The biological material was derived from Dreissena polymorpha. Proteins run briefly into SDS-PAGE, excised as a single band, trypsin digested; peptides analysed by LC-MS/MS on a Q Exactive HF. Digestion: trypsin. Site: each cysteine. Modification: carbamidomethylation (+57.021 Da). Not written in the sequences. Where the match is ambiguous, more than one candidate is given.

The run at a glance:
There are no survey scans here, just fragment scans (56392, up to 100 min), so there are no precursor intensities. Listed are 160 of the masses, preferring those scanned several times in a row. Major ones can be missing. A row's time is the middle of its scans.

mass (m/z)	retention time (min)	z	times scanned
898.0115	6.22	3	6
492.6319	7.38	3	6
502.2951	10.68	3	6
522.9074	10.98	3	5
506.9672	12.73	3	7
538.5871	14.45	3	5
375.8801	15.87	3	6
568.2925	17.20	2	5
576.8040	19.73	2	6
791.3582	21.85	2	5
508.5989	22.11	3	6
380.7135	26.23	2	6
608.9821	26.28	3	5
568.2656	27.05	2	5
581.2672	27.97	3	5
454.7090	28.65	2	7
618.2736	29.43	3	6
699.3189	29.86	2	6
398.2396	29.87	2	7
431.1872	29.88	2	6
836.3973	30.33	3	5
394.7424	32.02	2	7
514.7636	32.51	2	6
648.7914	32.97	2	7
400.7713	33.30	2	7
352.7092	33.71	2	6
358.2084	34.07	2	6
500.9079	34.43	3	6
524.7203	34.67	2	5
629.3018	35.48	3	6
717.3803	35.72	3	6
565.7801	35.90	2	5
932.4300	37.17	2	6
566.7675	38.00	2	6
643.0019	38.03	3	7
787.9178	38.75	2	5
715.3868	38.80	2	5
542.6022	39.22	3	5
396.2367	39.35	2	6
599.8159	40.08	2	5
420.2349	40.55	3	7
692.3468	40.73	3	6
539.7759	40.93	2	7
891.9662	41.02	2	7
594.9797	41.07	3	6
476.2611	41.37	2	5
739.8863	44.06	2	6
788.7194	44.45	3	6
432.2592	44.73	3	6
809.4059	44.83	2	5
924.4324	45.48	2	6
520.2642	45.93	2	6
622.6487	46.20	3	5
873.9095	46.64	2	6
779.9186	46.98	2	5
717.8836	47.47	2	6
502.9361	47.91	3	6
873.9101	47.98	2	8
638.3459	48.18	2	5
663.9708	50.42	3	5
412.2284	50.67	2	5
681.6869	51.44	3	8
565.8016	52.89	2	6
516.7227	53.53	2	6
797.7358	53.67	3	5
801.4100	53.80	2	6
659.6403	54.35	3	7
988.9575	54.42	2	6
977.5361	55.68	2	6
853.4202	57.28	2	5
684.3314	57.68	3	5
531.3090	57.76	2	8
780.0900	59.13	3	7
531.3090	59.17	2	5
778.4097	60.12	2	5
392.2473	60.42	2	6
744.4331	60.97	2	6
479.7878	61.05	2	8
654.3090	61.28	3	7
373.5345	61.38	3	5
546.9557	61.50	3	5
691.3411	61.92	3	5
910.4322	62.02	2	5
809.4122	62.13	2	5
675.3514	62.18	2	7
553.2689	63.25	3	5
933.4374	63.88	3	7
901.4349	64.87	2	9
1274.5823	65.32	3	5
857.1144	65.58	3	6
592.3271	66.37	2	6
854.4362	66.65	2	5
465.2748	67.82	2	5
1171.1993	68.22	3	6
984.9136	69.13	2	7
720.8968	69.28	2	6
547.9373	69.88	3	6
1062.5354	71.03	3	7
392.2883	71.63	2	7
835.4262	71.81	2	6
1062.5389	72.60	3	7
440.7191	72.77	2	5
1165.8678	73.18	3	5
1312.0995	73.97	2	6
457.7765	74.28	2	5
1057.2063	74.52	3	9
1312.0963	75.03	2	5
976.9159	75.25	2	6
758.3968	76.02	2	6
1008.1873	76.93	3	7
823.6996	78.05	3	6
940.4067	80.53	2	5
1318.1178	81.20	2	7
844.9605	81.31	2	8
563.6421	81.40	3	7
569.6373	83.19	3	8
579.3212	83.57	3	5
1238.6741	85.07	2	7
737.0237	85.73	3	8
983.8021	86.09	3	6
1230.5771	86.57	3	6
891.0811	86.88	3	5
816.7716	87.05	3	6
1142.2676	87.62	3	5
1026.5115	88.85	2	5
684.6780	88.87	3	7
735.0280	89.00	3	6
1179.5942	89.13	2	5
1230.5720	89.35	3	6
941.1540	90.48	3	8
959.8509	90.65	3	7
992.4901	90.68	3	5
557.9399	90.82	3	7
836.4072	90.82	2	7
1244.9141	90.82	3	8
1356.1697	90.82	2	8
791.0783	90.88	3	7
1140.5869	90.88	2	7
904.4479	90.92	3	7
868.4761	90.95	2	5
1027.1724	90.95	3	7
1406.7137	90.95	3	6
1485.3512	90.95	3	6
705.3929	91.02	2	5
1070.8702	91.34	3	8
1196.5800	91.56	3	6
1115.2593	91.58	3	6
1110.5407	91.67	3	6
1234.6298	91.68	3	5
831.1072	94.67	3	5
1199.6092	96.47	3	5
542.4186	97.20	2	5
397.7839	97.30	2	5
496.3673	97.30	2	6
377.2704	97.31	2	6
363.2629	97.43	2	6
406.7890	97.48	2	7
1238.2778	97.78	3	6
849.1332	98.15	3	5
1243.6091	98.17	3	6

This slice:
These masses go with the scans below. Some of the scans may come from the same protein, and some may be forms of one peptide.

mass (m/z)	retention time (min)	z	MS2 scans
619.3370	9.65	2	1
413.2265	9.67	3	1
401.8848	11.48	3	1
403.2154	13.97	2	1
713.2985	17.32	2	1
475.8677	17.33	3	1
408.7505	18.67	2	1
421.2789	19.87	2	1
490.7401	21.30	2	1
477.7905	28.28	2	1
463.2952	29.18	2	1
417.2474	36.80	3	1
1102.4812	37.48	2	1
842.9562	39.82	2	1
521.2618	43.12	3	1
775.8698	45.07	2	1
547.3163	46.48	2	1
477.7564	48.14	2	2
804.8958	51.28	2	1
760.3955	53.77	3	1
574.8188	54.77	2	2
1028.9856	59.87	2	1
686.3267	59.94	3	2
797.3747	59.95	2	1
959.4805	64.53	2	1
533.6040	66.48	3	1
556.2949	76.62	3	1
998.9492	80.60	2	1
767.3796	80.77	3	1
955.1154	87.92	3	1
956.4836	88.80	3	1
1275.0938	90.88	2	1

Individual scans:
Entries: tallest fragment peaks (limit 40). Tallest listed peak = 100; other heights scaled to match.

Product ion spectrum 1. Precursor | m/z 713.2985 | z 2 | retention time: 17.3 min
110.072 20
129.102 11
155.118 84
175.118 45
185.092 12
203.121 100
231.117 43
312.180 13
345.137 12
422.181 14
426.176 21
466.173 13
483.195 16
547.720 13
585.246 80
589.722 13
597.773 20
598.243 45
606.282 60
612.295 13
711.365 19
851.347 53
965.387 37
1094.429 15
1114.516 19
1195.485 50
Best match: VMTENHEYCSR
Probability correct: 99%
Also possible: n/a
Source protein: CYRIA/CYRIB Rac1 binding domain-containing protein (DPMN_083434, A0A9D3Y9B9)
Assigned peaks:
y1 +R	175.12
y3 +CS	422.18
y4 +Y	585.25
y6 +HE	851.35
y6 2+	426.18
y7 +N	965.39
y7 2+	483.20
y8 +E	1094.43
y8 2+	547.72
y9 +T	1195.49
y9 2+	598.24
b2 +VM	231.12
y9-NH3 2+	589.72
a2	203.12
TEN internal	345.14
imm(H)	110.07

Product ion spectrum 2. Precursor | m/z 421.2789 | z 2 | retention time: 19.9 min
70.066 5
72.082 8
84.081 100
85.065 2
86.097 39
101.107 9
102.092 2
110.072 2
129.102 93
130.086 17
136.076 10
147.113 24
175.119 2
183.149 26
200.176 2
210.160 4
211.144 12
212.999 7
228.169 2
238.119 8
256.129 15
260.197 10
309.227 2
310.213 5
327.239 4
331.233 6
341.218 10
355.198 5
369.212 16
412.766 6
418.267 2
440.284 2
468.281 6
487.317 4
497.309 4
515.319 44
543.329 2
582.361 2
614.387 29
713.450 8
Best match: KVVPSALK
Probability correct: 99%
Also possible: n/a
Source protein: Large ribosomal subunit protein uL13 (DPMN_051088, A0A9D4CH97)
Assigned peaks:
y1 +K	147.11
y2 +L	260.20
y3 +A	331.23
y4 +S	418.27
y5 +P	515.32
y6 +V	614.39
y7 +V	713.45
b2 +KV	228.17
b3 +V	327.24
b6 +PSA	582.36
y1-H2O	129.10
y1-NH3	130.09
y5-H2O	497.31
b2-H2O	210.16
b2-NH3	211.14
b3-H2O	309.23
b3-NH3	310.21
a1	101.11
a2	200.18
precursor-NH3 2+	412.77
PSA-H2O internal	238.12
PSA internal	256.13
VPSA internal	355.20
PSAL internal	369.21
imm(P)	70.07
imm(V)	72.08
imm(K-NH3)	84.08
imm(L/I)	86.10

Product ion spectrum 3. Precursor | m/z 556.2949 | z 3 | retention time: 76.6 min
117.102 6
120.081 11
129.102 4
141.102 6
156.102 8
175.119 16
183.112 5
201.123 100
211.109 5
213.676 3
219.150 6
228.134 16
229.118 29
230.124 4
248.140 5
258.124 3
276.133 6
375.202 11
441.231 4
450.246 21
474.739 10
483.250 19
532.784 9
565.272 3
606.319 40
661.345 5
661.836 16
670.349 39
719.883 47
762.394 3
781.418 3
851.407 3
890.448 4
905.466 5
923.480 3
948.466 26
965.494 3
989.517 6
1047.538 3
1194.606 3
Best match: DIVQFVPFRDFQR
Probability correct: 99%
Also possible: n/a
Source protein: VWFA domain-containing protein (DPMN_171106, A0A9D4E0M5)
Assigned peaks:
y1 +R	175.12
y3 +FQ	450.25
y4 +D	565.27
y7 +PFR	965.49
y7 2+	483.25
y8 2+ +V	532.78
y9 2+ +F	606.32
y10 2+ +Q	670.35
y11 2+ +V	719.88
b2 +DI	229.12
y6-NH3	851.41
y7-NH3	948.47
y7-NH3 2+	474.74
y8-NH3	1047.54
y9-NH3	1194.61
y10-H2O 2+	661.35
y10-NH3 2+	661.84
b2-H2O	211.11
b7-H2O	781.42
a2	201.12
VQ internal	228.13
QF-CO internal	248.14
QF internal	276.13
VQF internal	375.20
imm(F)	120.08
b2 13C	230.12

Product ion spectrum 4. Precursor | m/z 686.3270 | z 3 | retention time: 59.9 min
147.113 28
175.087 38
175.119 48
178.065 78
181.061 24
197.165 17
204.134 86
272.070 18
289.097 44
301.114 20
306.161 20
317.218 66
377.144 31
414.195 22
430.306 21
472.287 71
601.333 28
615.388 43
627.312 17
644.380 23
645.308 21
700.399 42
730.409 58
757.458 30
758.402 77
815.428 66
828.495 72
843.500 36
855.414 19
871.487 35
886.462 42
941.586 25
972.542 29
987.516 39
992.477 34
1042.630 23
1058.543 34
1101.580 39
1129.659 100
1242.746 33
Best match: CQNDFYKEELDGQILGK
Probability correct: 99%
Also possible: n/a
Source protein: HSac2 domain-containing protein (DPMN_128953, A0A9D4H3U8)
Assigned peaks:
y1 +K	147.11
y2 +G	204.13
y3 +L	317.22
y4 +I	430.31
y6 +GQ	615.39
y7 +D	730.41
y8 +L	843.50
y9 +E	972.54
y10 +E	1101.58
b2 +CQ	289.10
b2-NH3	272.07
DGQ internal	301.11
NDF internal	377.14
Another precursor seems to contribute: KAAADTSLIQATADVEPLSR/3 at m/z 686.37, with y1 175.12, y4 472.29, y5 601.33, y6 700.40, b8 758.40, y7 815.43, b9 871.49, y8 886.46, y9 987.52, y10 1058.54

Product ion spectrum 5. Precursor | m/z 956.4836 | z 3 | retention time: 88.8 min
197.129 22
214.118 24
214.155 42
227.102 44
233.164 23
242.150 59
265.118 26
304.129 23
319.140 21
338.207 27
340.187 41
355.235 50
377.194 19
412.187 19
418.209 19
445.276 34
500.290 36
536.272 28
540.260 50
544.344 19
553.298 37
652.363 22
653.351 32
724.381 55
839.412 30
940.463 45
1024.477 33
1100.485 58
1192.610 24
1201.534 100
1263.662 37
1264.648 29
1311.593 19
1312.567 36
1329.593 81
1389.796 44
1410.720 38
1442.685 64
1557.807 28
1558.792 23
Best match: VNPELVGSLVFGNVIQTCTDAIYMAR
Probability correct: 99%
Also possible: n/a
Source protein: Mitochondrial 3-ketoacyl-coa thiolase (DPMN_008950, A0A9D4N0A8)
Assigned peaks:
y3 +MAR	377.19
y4 +Y	540.26
y6 +AI	724.38
y7 +D	839.41
y8 +T	940.46
y9 +C	1100.49
y10 +T	1201.53
y11 +Q	1329.59
y12 +I	1442.69
b2 +VN	214.12
b5 +PEL	553.30
b6 +V	652.36
y11-H2O	1311.59
y11-NH3	1312.57
b5-NH3	536.27
IQ-CO internal	214.16
PE internal	227.10
IQ internal	242.15
FGN internal	319.14
PEL internal	340.19
VFGN internal	418.21

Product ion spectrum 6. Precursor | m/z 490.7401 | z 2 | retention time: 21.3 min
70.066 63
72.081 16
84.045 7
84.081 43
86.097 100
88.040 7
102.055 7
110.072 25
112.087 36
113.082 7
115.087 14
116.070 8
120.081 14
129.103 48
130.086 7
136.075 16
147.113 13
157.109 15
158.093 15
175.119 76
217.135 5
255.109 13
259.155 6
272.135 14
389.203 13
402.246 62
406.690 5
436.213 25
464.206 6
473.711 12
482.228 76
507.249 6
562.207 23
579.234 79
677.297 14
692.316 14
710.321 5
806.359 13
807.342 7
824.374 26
Best match: RFCDLNR
Probability correct: 99%
Also possible: n/a
Source protein: Large ribosomal subunit protein uL13 (DPMN_051088, A0A9D4CH97)
Assigned peaks:
y1 +R	175.12
y3 +LN	402.25
y5 +CD	677.30
y6 +F	824.37
b3 +RFC	464.21
b4 +D	579.23
b5 +L	692.32
b6 +N	806.36
y1-H2O	157.11
y1-NH3	158.09
y2-NH3	272.14
y6-NH3	807.34
b4-NH3	562.21
a3	436.21
precursor-NH3 2+	482.23
imm(L/I)	86.10
imm(D)	88.04
imm(R-NH3)	112.09
imm(F)	120.08

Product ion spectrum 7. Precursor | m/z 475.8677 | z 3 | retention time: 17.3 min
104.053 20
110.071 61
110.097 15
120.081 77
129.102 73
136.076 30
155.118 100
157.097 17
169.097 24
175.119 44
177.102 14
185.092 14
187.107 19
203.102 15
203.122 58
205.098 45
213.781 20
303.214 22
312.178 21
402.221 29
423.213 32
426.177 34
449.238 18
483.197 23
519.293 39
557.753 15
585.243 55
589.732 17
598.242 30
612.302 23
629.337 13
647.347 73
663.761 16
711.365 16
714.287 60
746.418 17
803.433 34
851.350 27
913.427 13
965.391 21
The same neutral mass as scan 1, in a different charge state and at about the same time. Recurring here: that scan's y1, y4, y6, y6 2+, y7, y7 2+ and y9 2+.
Best match: VMTENHEYCSR
Probability correct: 99%
Also possible: n/a
Source protein: CYRIA/CYRIB Rac1 binding domain-containing protein (DPMN_083434, A0A9D3Y9B9)
Assigned peaks:
y1 +R	175.12
y4 +YCS	585.24
y5 +E	714.29
y6 +H	851.35
y6 2+	426.18
y7 +N	965.39
y7 2+	483.20
y9 2+ +TE	598.24
y10 2+ +M	663.76
y9-NH3 2+	589.73
a2	203.12
imm(M)	104.05
imm(H)	110.07
imm(Y)	136.08

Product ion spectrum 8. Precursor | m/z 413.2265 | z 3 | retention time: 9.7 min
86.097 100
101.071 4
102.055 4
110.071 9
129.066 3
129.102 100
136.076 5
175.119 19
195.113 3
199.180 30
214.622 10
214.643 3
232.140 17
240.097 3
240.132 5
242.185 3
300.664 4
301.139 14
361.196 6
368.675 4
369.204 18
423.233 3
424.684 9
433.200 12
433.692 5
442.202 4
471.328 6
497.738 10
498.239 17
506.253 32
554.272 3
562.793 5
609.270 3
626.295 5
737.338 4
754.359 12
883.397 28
Best match: LLKEQQEHGR
Probability correct: 99%
Also possible: n/a
Source protein: CYRIA/CYRIB Rac1 binding domain-containing protein (DPMN_083434, A0A9D3Y9B9)
Assigned peaks:
y1 +R	175.12
y2 +G	232.14
y3 +H	369.20
y4 +E	498.24
y5 +Q	626.30
y6 +Q	754.36
y7 +E	883.40
y7 2+	442.20
y8 2+ +K	506.25
y9 2+ +L	562.79
y5-NH3	609.27
y6-NH3	737.34
y6-H2O 2+	368.68
y7-H2O 2+	433.20
y7-NH3 2+	433.69
y8-NH3 2+	497.74
y9-NH3 2+	554.27
a2	199.18
LK internal	242.19
imm(L/I)	86.10
imm(Q)	101.07
imm(E)	102.06
imm(H)	110.07

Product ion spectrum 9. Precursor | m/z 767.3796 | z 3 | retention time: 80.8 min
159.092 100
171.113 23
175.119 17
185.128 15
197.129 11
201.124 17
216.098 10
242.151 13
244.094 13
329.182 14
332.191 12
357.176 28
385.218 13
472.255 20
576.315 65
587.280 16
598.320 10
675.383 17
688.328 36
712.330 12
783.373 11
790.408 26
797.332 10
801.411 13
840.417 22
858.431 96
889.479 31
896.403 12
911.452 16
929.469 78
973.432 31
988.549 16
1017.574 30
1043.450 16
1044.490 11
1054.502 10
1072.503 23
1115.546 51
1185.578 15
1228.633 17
Best match: LGADLQMEDVLWAGLTDSHTK
Probability correct: 99%
Also possible: n/a
Source protein: Mitochondrial 3-ketoacyl-coa thiolase (DPMN_008950, A0A9D4N0A8)
Assigned peaks:
y3 +HTK	385.22
y4 +S	472.26
y5 +D	587.28
y6 +T	688.33
y7 +L	801.41
y8 +G	858.43
y9 +A	929.47
y10 +W	1115.55
y11 +L	1228.63
b2 +LG	171.11
b3 +A	242.15
b4 +D	357.18
b6 +LQ	598.32
b9 +MED	973.43
b10 +V	1072.50
b11 +L	1185.58
y8-H2O	840.42
y9-H2O	911.45
b7-NH3	712.33
a4	329.18
GAD internal	244.09
imm(W)	159.09

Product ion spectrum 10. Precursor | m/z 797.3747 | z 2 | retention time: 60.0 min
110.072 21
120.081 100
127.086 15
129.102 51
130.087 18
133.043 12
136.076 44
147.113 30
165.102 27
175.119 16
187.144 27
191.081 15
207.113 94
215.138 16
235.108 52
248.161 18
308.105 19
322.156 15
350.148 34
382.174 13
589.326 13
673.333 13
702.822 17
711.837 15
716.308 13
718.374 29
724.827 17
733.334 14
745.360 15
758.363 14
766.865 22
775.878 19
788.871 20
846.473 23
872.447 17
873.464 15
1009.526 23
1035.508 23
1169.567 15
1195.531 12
Best match: unassigned

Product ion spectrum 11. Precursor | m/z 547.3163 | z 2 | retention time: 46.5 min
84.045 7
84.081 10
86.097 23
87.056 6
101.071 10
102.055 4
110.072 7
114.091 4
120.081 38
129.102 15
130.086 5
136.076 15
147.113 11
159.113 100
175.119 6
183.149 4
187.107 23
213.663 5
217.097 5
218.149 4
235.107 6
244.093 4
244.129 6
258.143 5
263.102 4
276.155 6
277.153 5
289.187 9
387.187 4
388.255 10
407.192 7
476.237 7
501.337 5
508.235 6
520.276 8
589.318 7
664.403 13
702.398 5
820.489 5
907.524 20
Best match: SVSGVYIVAAK
Probability correct: 99%
Also possible: n/a
Source protein: Mitochondrial 3-ketoacyl-coa thiolase (DPMN_008950, A0A9D4N0A8)
Assigned peaks:
y1 +K	147.11
y2 +A	218.15
y3 +A	289.19
y4 +V	388.26
y5 +I	501.34
y6 +Y	664.40
y8 +GV	820.49
y9 +S	907.52
b2 +SV	187.11
y1-H2O	129.10
y1-NH3	130.09
a2	159.11
VSG internal	244.13
YI internal	277.15
SGVY internal	407.19
imm(K-NH3)	84.08
imm(L/I)	86.10
imm(Y)	136.08

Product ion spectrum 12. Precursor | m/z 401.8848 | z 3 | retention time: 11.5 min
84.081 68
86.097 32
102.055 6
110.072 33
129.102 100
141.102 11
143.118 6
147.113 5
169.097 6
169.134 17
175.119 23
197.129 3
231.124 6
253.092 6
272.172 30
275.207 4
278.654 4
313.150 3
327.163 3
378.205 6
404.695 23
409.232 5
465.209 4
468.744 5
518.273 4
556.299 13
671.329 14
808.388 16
Best match: APVKHDFHPR
Probability correct: 99%
Also possible: n/a
Source protein: PDZ domain-containing protein (DPMN_010109, A0A9D4S0R2)
Assigned peaks:
y1 +R	175.12
y2 +P	272.17
y3 +H	409.23
y4 +F	556.30
y4 2+	278.65
y5 +D	671.33
y6 +H	808.39
y6 2+	404.70
y7 2+ +K	468.74
y8 2+ +V	518.27
y9 3+ +P	378.21
b2 +AP	169.10
y5-H2O 2+	327.16
a2	141.10
PV-CO internal	169.13
PV internal	197.13
HD internal	253.09
imm(K-NH3)	84.08
imm(H)	110.07

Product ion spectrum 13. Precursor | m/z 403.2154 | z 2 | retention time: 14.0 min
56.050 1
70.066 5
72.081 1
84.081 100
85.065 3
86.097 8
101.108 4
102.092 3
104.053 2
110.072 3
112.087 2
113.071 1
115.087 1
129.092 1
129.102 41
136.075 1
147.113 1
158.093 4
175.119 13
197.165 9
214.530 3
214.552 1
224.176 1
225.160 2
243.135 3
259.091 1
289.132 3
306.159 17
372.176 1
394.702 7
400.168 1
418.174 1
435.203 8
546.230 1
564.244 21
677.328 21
Best match: no confident match

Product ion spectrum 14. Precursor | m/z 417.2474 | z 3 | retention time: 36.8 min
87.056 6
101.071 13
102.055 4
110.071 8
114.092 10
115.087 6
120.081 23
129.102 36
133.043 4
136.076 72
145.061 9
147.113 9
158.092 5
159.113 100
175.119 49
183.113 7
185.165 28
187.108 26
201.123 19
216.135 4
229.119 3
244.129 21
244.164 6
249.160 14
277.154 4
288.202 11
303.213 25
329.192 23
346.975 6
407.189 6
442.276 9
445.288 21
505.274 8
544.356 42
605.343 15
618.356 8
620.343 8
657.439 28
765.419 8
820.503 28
Relative to scan 11, the neutral mass is about 156.10 Da heavier. Recurring here: that scan's b2. Shifted by that mass: that scan's y1 to 303.21 (y2 here), y3 to 445.29 (y4 here), y4 to 544.36 (y5 here), y5 to 657.44 (y6 here), y6 to 820.50 (y7 here).
Best match: SVSGVYIVAAKR
Probability correct: 99%
Also possible: n/a
Source protein: Mitochondrial 3-ketoacyl-coa thiolase (DPMN_008950, A0A9D4N0A8)
Assigned peaks:
y1 +R	175.12
y2 +K	303.21
y4 +AA	445.29
y5 +V	544.36
y6 +I	657.44
y7 +Y	820.50
b2 +SV	187.11
y1-NH3	158.09
a2	159.11
SG internal	145.06
VSG internal	244.13
YI-CO internal	249.16
YI internal	277.15
SGVY internal	407.19
imm(Y)	136.08

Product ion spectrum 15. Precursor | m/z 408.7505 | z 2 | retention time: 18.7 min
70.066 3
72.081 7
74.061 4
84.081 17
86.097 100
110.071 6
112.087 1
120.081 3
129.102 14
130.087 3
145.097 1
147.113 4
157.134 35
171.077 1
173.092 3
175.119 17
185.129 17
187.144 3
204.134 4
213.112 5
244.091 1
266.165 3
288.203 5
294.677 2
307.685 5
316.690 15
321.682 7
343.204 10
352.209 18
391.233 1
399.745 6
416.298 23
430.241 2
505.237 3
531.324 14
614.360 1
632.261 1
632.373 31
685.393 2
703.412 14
Best match: LATDKLR
Probability correct: 95%
Also possible: n/a
Source protein: Large ribosomal subunit protein uL13 (DPMN_051088, A0A9D4CH97)
Assigned peaks:
y1 +R	175.12
y2 +L	288.20
y3 +K	416.30
y4 +D	531.32
y4 2+	266.17
y5 +T	632.37
y5 2+	316.69
y6 +A	703.41
y6 2+	352.21
b2 +LA	185.13
y5-H2O	614.36
y5-H2O 2+	307.69
y6-H2O	685.39
y6-H2O 2+	343.20
a2	157.13
precursor-H2O 2+	399.75
AT-CO internal	145.10
AT internal	173.09
imm(T)	74.06
imm(K-NH3)	84.08
imm(L/I)	86.10
imm(R-NH3)	112.09

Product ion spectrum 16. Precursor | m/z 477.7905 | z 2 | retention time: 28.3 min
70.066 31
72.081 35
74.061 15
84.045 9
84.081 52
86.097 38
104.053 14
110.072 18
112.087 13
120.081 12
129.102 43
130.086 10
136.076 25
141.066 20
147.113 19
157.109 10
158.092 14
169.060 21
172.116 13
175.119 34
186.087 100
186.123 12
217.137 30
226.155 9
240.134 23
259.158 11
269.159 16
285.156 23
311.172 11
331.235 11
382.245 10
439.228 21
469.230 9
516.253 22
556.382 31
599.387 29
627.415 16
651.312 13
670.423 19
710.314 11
Best match: ANVAPK(carb)IAK
Probability correct: 90%
Also possible: n/a
Source protein: Large ribosomal subunit protein uL13 (DPMN_051088, A0A9D4CH97)
Assigned peaks:
y1 +K	147.11
y3 +IA	331.24
y5 +PK(carb)	599.39
y6 +A	670.42
b2 +AN	186.09
b3 +V	285.16
y1-H2O	129.10
y1-NH3	130.09
b2-NH3	169.06
a2	158.09
PK(carb) internal	269.16
PK(carb)I internal	382.25
imm(P)	70.07
imm(V)	72.08
imm(K-NH3)	84.08
imm(L/I)	86.10

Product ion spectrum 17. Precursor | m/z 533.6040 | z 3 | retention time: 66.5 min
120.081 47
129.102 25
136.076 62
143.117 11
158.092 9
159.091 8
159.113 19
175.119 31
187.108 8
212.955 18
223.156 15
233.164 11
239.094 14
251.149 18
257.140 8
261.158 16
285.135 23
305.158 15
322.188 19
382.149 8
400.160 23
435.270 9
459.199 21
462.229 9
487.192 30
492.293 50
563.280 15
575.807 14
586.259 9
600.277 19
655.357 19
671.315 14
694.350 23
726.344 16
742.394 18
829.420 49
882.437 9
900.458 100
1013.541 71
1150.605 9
Best match: unidentified

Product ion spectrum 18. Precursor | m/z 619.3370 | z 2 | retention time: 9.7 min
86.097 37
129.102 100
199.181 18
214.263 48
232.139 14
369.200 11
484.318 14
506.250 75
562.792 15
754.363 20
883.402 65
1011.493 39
Same neutral mass as scan 8, at another charge and at about the same time. The peaks in common include that scan's y2, y3, y6, y7, y8 2+ and y9 2+.
Best match: LLKEQQEHGR
Probability correct: 99%
Also possible: n/a
Source protein: CYRIA/CYRIB Rac1 binding domain-containing protein (DPMN_083434, A0A9D3Y9B9)
Assigned peaks:
y2 +GR	232.14
y3 +H	369.20
y6 +QQE	754.36
y7 +E	883.40
y8 +K	1011.49
y8 2+	506.25
y9 2+ +L	562.79
b4	484.32
a2	199.18
imm(L/I)	86.10

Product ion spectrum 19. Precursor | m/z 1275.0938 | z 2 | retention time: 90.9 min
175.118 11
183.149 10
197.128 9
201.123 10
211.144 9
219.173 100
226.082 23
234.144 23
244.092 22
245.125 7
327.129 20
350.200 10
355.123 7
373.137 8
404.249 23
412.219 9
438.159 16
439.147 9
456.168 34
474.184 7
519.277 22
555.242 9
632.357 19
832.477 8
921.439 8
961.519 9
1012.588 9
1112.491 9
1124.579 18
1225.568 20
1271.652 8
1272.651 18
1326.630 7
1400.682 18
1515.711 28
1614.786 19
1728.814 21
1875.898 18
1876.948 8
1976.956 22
Best match: ENETVTFNVDEFYESLLDAVSK
Probability correct: 90%
Also possible: n/a
Source protein: HSac2 domain-containing protein (DPMN_128953, A0A9D4H3U8)
Assigned peaks:
y2 +SK	234.14
y4 +AV	404.25
y5 +D	519.28
y6 +L	632.36
y8 +SL	832.48
y9 +E	961.52
y10 +Y	1124.58
y11 +F	1271.65
y12 +E	1400.68
y13 +D	1515.71
y14 +V	1614.79
y15 +N	1728.81
y16 +F	1875.90
y17 +T	1976.96
b2 +EN	244.09
b3 +E	373.14
b4 +T	474.18
b2-H2O	226.08
b3-H2O	355.12
b4-H2O	456.17
b5-H2O	555.24
TV internal	201.12

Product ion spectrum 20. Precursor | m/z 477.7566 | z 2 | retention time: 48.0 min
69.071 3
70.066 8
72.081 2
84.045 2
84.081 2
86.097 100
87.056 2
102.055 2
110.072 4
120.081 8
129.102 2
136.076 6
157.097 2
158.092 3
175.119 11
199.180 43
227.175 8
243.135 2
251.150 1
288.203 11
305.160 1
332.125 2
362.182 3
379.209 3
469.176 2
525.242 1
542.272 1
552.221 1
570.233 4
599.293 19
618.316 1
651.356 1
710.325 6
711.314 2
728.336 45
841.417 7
Best match: IIEGYGFR
Probability correct: 99%
Also possible: n/a
Source protein: Large ribosomal subunit protein uL13 (DPMN_051088, A0A9D4CH97)
Assigned peaks:
y1 +R	175.12
y3 +GF	379.21
y4 +Y	542.27
y5 +G	599.29
y6 +E	728.34
y7 +I	841.42
b2 +II	227.18
y1-NH3	158.09
y2-NH3	305.16
y3-NH3	362.18
y4-NH3	525.24
y6-H2O	710.33
y6-NH3	711.31
a2	199.18
IE internal	243.14
imm(E-H2O)	84.05
imm(L/I)	86.10
imm(E)	102.06
imm(F)	120.08
imm(Y)	136.08

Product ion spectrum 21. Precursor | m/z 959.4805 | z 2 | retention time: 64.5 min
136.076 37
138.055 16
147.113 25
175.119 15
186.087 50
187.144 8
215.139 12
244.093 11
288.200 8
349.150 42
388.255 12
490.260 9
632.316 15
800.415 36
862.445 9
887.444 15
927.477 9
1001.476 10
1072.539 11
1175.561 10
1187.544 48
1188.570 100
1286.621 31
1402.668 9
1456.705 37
Best match: GQYIGLVDANSPAEDAGLK
Probability correct: 99%
Also possible: n/a
Source protein: PDZ domain-containing protein (DPMN_010109, A0A9D4S0R2)
Assigned peaks:
y1 +K	147.11
y4 +AGL	388.26
y6 +ED	632.32
y8 +PA	800.42
y9 +S	887.44
y10 +N	1001.48
y11 +A	1072.54
y12 +D	1187.54
y15 +GLV	1456.71
b2 +GQ	186.09
b3 +Y	349.15
b13	1286.62
DAG internal	244.09
imm(Y)	136.08

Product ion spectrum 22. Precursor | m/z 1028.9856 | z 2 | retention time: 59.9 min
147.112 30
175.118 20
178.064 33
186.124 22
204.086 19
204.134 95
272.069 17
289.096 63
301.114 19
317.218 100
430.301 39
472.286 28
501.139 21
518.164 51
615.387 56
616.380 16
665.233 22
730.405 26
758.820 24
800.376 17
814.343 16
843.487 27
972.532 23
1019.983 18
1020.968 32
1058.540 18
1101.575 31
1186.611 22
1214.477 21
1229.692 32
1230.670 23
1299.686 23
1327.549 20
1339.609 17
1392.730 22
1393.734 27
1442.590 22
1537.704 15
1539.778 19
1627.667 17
The same neutral mass as scan 4, at another charge and at about the same time. Recurring here: scan 4's y2, y3, y4, y6, y7, y8, y9 and y10.
Best match: CQNDFYKEELDGQILGK
Probability correct: 99%
Also possible: n/a
Source protein: HSac2 domain-containing protein (DPMN_128953, A0A9D4H3U8)
Assigned peaks:
y1 +K	147.11
y2 +G	204.13
y3 +L	317.22
y4 +I	430.30
y6 +GQ	615.39
y7 +D	730.41
y8 +L	843.49
y9 +E	972.53
y10 +E	1101.58
y12 +YK	1392.73
b2 +CQ	289.10
b4 +ND	518.16
b5 +F	665.23
b9	1214.48
b10 +L	1327.55
b11 +D	1442.59
b13 +GQ	1627.67
b13 2+	814.34
y2-H2O	186.12
b2-NH3	272.07
b4-NH3	501.14
precursor-H2O 2+	1019.98
DGQ internal	301.11
y12 13C	1393.73

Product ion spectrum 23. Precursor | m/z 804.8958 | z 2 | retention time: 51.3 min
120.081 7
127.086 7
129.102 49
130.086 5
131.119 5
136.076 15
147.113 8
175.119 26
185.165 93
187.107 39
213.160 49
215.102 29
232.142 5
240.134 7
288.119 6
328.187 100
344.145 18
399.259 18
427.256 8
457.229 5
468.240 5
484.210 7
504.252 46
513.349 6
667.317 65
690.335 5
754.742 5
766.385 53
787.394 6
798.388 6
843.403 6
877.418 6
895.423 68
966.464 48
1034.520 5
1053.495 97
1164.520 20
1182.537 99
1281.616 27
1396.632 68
Best match: LVDVESAEVYGSQGR
Probability correct: 99%
Also possible: n/a
Source protein: Solute carrier family 12 member 9 (DPMN_129211, A0A9D4H492)
Assigned peaks:
y1 +R	175.12
y2 +G	232.14
y5 +GSQ	504.25
y6 +Y	667.32
y7 +V	766.39
y8 +E	895.42
y9 +A	966.46
y10 +S	1053.50
y11 +E	1182.54
y12 +V	1281.62
y13 +D	1396.63
b2 +LV	213.16
b3 +D	328.19
b4 +V	427.26
b8	843.40
y8-H2O	877.42
y11-H2O	1164.52
a2	185.17
a4	399.26
VD-CO internal	187.11
VD internal	215.10
ESA internal	288.12
DVE internal	344.15
imm(Y)	136.08

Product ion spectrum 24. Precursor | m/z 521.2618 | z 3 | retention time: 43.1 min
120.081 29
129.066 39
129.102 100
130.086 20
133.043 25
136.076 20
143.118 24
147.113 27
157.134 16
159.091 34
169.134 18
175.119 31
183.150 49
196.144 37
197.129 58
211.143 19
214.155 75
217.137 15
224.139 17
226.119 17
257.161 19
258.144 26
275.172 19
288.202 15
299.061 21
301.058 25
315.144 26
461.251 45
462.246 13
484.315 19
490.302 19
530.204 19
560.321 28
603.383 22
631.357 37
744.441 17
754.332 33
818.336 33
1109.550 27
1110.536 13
Best match: CKPTDSELAVWQK
Probability correct: 99%
Also possible: n/a
Source protein: CYRIA/CYRIB Rac1 binding domain-containing protein (DPMN_083434, A0A9D3Y9B9)
Assigned peaks:
y1 +K	147.11
y2 +Q	275.17
y3 +W	461.25
y4 +V	560.32
y5 +A	631.36
y6 +L	744.44
b7	818.34
y1-H2O	129.10
y1-NH3	130.09
y2-H2O	257.16
y2-NH3	258.14
a1	133.04
imm(W)	159.09

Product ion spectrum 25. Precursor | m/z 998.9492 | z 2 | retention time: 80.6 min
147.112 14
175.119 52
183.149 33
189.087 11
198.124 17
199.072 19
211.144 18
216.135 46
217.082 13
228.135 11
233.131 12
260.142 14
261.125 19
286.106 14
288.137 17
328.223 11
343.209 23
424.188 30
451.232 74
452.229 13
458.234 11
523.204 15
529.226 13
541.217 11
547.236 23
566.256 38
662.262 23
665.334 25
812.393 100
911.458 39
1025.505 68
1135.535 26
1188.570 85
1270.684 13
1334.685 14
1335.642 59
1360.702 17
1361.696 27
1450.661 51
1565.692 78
Best match: DTSKDDFYNVFVDFER
Probability correct: 99%
Also possible: n/a
Source protein: CYRIA/CYRIB Rac1 binding domain-containing protein (DPMN_083434, A0A9D3Y9B9)
Assigned peaks:
y1 +R	175.12
y3 +FE	451.23
y4 +D	566.26
y6 +FV	812.39
y7 +V	911.46
y8 +N	1025.51
y9 +Y	1188.57
y10 +F	1335.64
y11 +D	1450.66
y12 +D	1565.69
b2 +DT	217.08
b5 +SKD	547.24
b6 +D	662.26
b2-H2O	199.07
b3-H2O	286.11
b5-H2O	529.23
a2	189.09
SK-H2O internal	198.12
SK internal	216.14

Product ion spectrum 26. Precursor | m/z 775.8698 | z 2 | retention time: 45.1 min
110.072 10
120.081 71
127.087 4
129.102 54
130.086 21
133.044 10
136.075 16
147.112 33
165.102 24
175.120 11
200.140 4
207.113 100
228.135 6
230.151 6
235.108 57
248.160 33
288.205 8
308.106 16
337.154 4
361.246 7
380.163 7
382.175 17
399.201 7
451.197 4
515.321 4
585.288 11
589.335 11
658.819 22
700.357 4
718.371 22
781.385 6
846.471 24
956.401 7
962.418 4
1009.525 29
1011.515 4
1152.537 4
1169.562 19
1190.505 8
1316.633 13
Best match: SFFCYKENNLTK
Probability correct: 99%
Also possible: n/a
Source protein: HSac2 domain-containing protein (DPMN_128953, A0A9D4H3U8)
Assigned peaks:
y1 +K	147.11
y2 +T	248.16
y3 +L	361.25
y5 +NN	589.34
y6 +E	718.37
y7 +K	846.47
y8 +Y	1009.53
y9 +C	1169.56
y9 2+	585.29
y10 +F	1316.63
y10 2+	658.82
b2 +SF	235.11
b3 +F	382.18
b7	962.42
b9 +NN	1190.51
y1-H2O	129.10
y1-NH3	130.09
y2-H2O	230.15
y6-H2O	700.36
y9-NH3	1152.54
a2	207.11
NL-CO internal	200.14
NL internal	228.14
FC internal	308.11
imm(F)	120.08
imm(C(cam))	133.04
imm(Y)	136.08

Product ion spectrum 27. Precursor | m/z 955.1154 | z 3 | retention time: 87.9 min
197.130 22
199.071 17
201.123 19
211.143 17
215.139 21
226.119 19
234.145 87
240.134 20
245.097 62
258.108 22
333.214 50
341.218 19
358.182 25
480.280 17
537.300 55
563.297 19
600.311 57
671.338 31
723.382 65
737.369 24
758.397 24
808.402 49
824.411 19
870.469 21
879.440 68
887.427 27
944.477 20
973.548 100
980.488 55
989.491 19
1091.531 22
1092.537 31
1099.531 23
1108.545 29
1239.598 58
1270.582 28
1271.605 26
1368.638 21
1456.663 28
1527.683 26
Best match: unassigned

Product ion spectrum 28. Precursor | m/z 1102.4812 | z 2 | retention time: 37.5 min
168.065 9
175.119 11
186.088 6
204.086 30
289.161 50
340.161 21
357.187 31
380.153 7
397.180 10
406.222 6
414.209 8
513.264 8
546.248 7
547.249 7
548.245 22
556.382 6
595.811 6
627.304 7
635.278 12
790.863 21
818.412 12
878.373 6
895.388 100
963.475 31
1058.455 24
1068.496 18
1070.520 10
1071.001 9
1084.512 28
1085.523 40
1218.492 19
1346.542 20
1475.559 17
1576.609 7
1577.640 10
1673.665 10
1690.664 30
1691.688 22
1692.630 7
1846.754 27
Best match: no confident match

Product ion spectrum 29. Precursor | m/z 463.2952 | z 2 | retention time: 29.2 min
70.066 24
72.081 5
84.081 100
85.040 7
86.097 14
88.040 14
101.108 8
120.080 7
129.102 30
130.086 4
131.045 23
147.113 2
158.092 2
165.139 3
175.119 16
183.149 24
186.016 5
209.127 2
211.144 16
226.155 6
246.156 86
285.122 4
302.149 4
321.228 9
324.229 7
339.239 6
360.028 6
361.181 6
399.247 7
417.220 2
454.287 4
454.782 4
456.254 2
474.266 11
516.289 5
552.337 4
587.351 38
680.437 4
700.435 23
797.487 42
Best match: KPILIDAR
Probability correct: 99%
Also possible: n/a
Source protein: Large ribosomal subunit protein uL13 (DPMN_051088, A0A9D4CH97)
Assigned peaks:
y1 +R	175.12
y2 +A	246.16
y3 +D	361.18
y4 +I	474.27
y5 +L	587.35
y6 +I	700.44
y7 +P	797.49
y7 2+	399.25
b2 +KP	226.16
b3 +I	339.24
b6 +LID	680.44
y1-NH3	158.09
y4-H2O	456.25
b2-NH3	209.13
b3-H2O	321.23
a1	101.11
precursor-H2O 2+	454.29
precursor-NH3 2+	454.78
PI-CO internal	183.15
PI internal	211.14
PIL internal	324.23
PILID internal	552.34
imm(P)	70.07
imm(K-NH3)	84.08
imm(L/I)	86.10
imm(D)	88.04

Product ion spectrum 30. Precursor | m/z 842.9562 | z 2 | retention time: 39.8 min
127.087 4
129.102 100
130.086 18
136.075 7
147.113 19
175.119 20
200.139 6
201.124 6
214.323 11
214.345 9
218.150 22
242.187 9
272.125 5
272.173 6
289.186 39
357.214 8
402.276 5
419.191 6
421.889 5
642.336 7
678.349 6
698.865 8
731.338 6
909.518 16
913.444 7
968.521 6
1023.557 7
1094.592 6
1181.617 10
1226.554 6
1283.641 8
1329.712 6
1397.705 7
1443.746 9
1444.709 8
Best match: LKDFSANHLQEIAAK
Probability correct: 99%
Also possible: n/a
Source protein: Mitochondrial 3-ketoacyl-coa thiolase (DPMN_008950, A0A9D4N0A8)
Assigned peaks:
y1 +K	147.11
y2 +A	218.15
y3 +A	289.19
y4 +I	402.28
y8	909.52
y9 +N	1023.56
y10 +A	1094.59
y11 +S	1181.62
y13 +DF	1443.75
b2 +LK	242.19
b3 +D	357.21
b8	913.44
b11 +LQE	1283.64
b12 2+ +I	698.87
y1-H2O	129.10
y1-NH3	130.09
y2-H2O	200.14
y2-NH3	201.12
y6-NH3	642.34

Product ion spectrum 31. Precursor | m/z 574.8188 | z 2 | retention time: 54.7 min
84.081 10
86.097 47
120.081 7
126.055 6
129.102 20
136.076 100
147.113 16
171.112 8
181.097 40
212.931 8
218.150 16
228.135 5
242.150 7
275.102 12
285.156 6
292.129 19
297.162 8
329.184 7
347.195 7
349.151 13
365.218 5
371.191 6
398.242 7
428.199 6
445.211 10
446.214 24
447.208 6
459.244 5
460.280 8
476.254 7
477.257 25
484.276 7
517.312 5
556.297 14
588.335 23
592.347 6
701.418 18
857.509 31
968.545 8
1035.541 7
Best match: YQGVIGALEAK
Probability correct: 99%
Also possible: n/a
Source protein: Large ribosomal subunit protein uL13 (DPMN_051088, A0A9D4CH97)
Assigned peaks:
y1 +K	147.11
y2 +A	218.15
y3 +E	347.20
y4 +L	460.28
y6 +GA	588.34
y7 +I	701.42
y9 +GV	857.51
b2 +YQ	292.13
b3 +G	349.15
y1-H2O	129.10
y3-H2O	329.18
y10-NH3	968.55
b2-NH3	275.10
IG internal	171.11
IGA internal	242.15
QGV internal	285.16
GALE internal	371.19
QGVI internal	398.24
imm(K-NH3)	84.08
imm(L/I)	86.10
imm(Y)	136.08

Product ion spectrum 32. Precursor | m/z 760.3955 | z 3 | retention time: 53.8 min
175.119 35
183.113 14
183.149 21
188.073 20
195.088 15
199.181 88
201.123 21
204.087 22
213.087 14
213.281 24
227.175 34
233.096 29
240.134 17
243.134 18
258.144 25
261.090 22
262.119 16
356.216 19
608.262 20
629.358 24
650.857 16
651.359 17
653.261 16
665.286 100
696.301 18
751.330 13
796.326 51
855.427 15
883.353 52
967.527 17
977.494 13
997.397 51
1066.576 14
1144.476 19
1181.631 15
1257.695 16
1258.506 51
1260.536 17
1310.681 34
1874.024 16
Best match: IIEVNGDNIEDVSHQQVIQK at M+1
Probability correct: 55%
Also possible: IIEVN(deam)GDNIEDVSHQQVIQK (35%)
The extra dalton could be deamidation or an isotope peak.
Source protein: PDZ domain-containing protein (DPMN_010109, A0A9D4S0R2)
Assigned peaks (first sequence):
y8	967.53
y10 +DV	1181.63
y11 +E	1310.68
b2 +II	227.18
b3 +E	356.22
b8	855.43
y2-NH3	258.14
a2	199.18

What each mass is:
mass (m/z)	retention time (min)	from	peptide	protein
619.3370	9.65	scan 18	LLKEQQEHGR	CYRIA/CYRIB Rac1 binding domain-containing protein (A0A9D3Y9B9)
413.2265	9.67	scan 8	LLKEQQEHGR	CYRIA/CYRIB Rac1 binding domain-containing protein (A0A9D3Y9B9)
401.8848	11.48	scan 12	APVKHDFHPR	PDZ domain-containing protein (A0A9D4S0R2)
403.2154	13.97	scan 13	unknown	-
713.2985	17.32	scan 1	VMTENHEYCSR	CYRIA/CYRIB Rac1 binding domain-containing protein (A0A9D3Y9B9)
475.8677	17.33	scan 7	VMTENHEYCSR	CYRIA/CYRIB Rac1 binding domain-containing protein (A0A9D3Y9B9)
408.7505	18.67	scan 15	LATDKLR	Large ribosomal subunit protein uL13 (A0A9D4CH97)
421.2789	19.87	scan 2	KVVPSALK	Large ribosomal subunit protein uL13 (A0A9D4CH97)
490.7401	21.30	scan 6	RFCDLNR	Large ribosomal subunit protein uL13 (A0A9D4CH97)
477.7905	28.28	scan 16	ANVAPK(carb)IAK	Large ribosomal subunit protein uL13 (A0A9D4CH97)
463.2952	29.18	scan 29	KPILIDAR	Large ribosomal subunit protein uL13 (A0A9D4CH97)
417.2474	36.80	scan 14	SVSGVYIVAAKR	Mitochondrial 3-ketoacyl-coa thiolase (A0A9D4N0A8)
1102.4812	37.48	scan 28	unknown	-
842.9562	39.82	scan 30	LKDFSANHLQEIAAK	Mitochondrial 3-ketoacyl-coa thiolase (A0A9D4N0A8)
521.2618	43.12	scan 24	CKPTDSELAVWQK	CYRIA/CYRIB Rac1 binding domain-containing protein (A0A9D3Y9B9)
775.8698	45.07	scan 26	SFFCYKENNLTK	HSac2 domain-containing protein (A0A9D4H3U8)
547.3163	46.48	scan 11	SVSGVYIVAAK	Mitochondrial 3-ketoacyl-coa thiolase (A0A9D4N0A8)
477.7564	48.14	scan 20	IIEGYGFR	Large ribosomal subunit protein uL13 (A0A9D4CH97)
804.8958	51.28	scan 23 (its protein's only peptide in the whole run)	LVDVESAEVYGSQGR	Solute carrier family 12 member 9 (A0A9D4H492) (rests on one peptide)
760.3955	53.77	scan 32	IIEVNGDNIEDVSHQQVIQK at M+1 (uncertain)	PDZ domain-containing protein (A0A9D4S0R2)
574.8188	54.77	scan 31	YQGVIGALEAK	Large ribosomal subunit protein uL13 (A0A9D4CH97)
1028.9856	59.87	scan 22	CQNDFYKEELDGQILGK	HSac2 domain-containing protein (A0A9D4H3U8)
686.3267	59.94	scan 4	CQNDFYKEELDGQILGK	HSac2 domain-containing protein (A0A9D4H3U8)
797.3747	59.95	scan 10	unknown	-
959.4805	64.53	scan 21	GQYIGLVDANSPAEDAGLK	PDZ domain-containing protein (A0A9D4S0R2)
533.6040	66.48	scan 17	unknown	-
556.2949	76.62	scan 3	DIVQFVPFRDFQR	VWFA domain-containing protein (A0A9D4E0M5)
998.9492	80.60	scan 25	DTSKDDFYNVFVDFER	CYRIA/CYRIB Rac1 binding domain-containing protein (A0A9D3Y9B9)
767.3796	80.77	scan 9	LGADLQMEDVLWAGLTDSHTK	Mitochondrial 3-ketoacyl-coa thiolase (A0A9D4N0A8)
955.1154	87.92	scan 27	unknown	-
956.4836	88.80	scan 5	VNPELVGSLVFGNVIQTCTDAIYMAR	Mitochondrial 3-ketoacyl-coa thiolase (A0A9D4N0A8)
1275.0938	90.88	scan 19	ENETVTFNVDEFYESLLDAVSK	HSac2 domain-containing protein (A0A9D4H3U8)

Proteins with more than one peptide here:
- Scans 1, 7, 8, 18, 24 and 25: 4 peptides of CYRIA/CYRIB Rac1 binding domain-containing protein (DPMN_083434, A0A9D3Y9B9). These scans cover residues 12-40, 237-247 and 291-300 of its 330 residues.
- Scans 2, 6, 15, 16, 20, 29 and 31: 7 peptides of Large ribosomal subunit protein uL13 (DPMN_051088, A0A9D4CH97). These scans cover residues 6-13, 119-126, 135-141, 150-160, 173-179, 184-192 and 196-203 of its 203 residues.
- Scans 4, 19, 22 and 26: 3 peptides of HSac2 domain-containing protein (DPMN_128953, A0A9D4H3U8). These scans cover residues 93-104, 109-125 and 239-260 of its 307 residues.
- Scans 5, 9, 11, 14 and 30: 5 peptides of Mitochondrial 3-ketoacyl-coa thiolase (DPMN_008950, A0A9D4N0A8). These scans cover residues 6-17, 27-41, 49-74 and 141-161 of its 399 residues.
- Scans 12, 21 and 32: 3 peptides of PDZ domain-containing protein (DPMN_010109, A0A9D4S0R2). These scans cover residues 174-183, 208-226 and 231-250 of its 442 residues.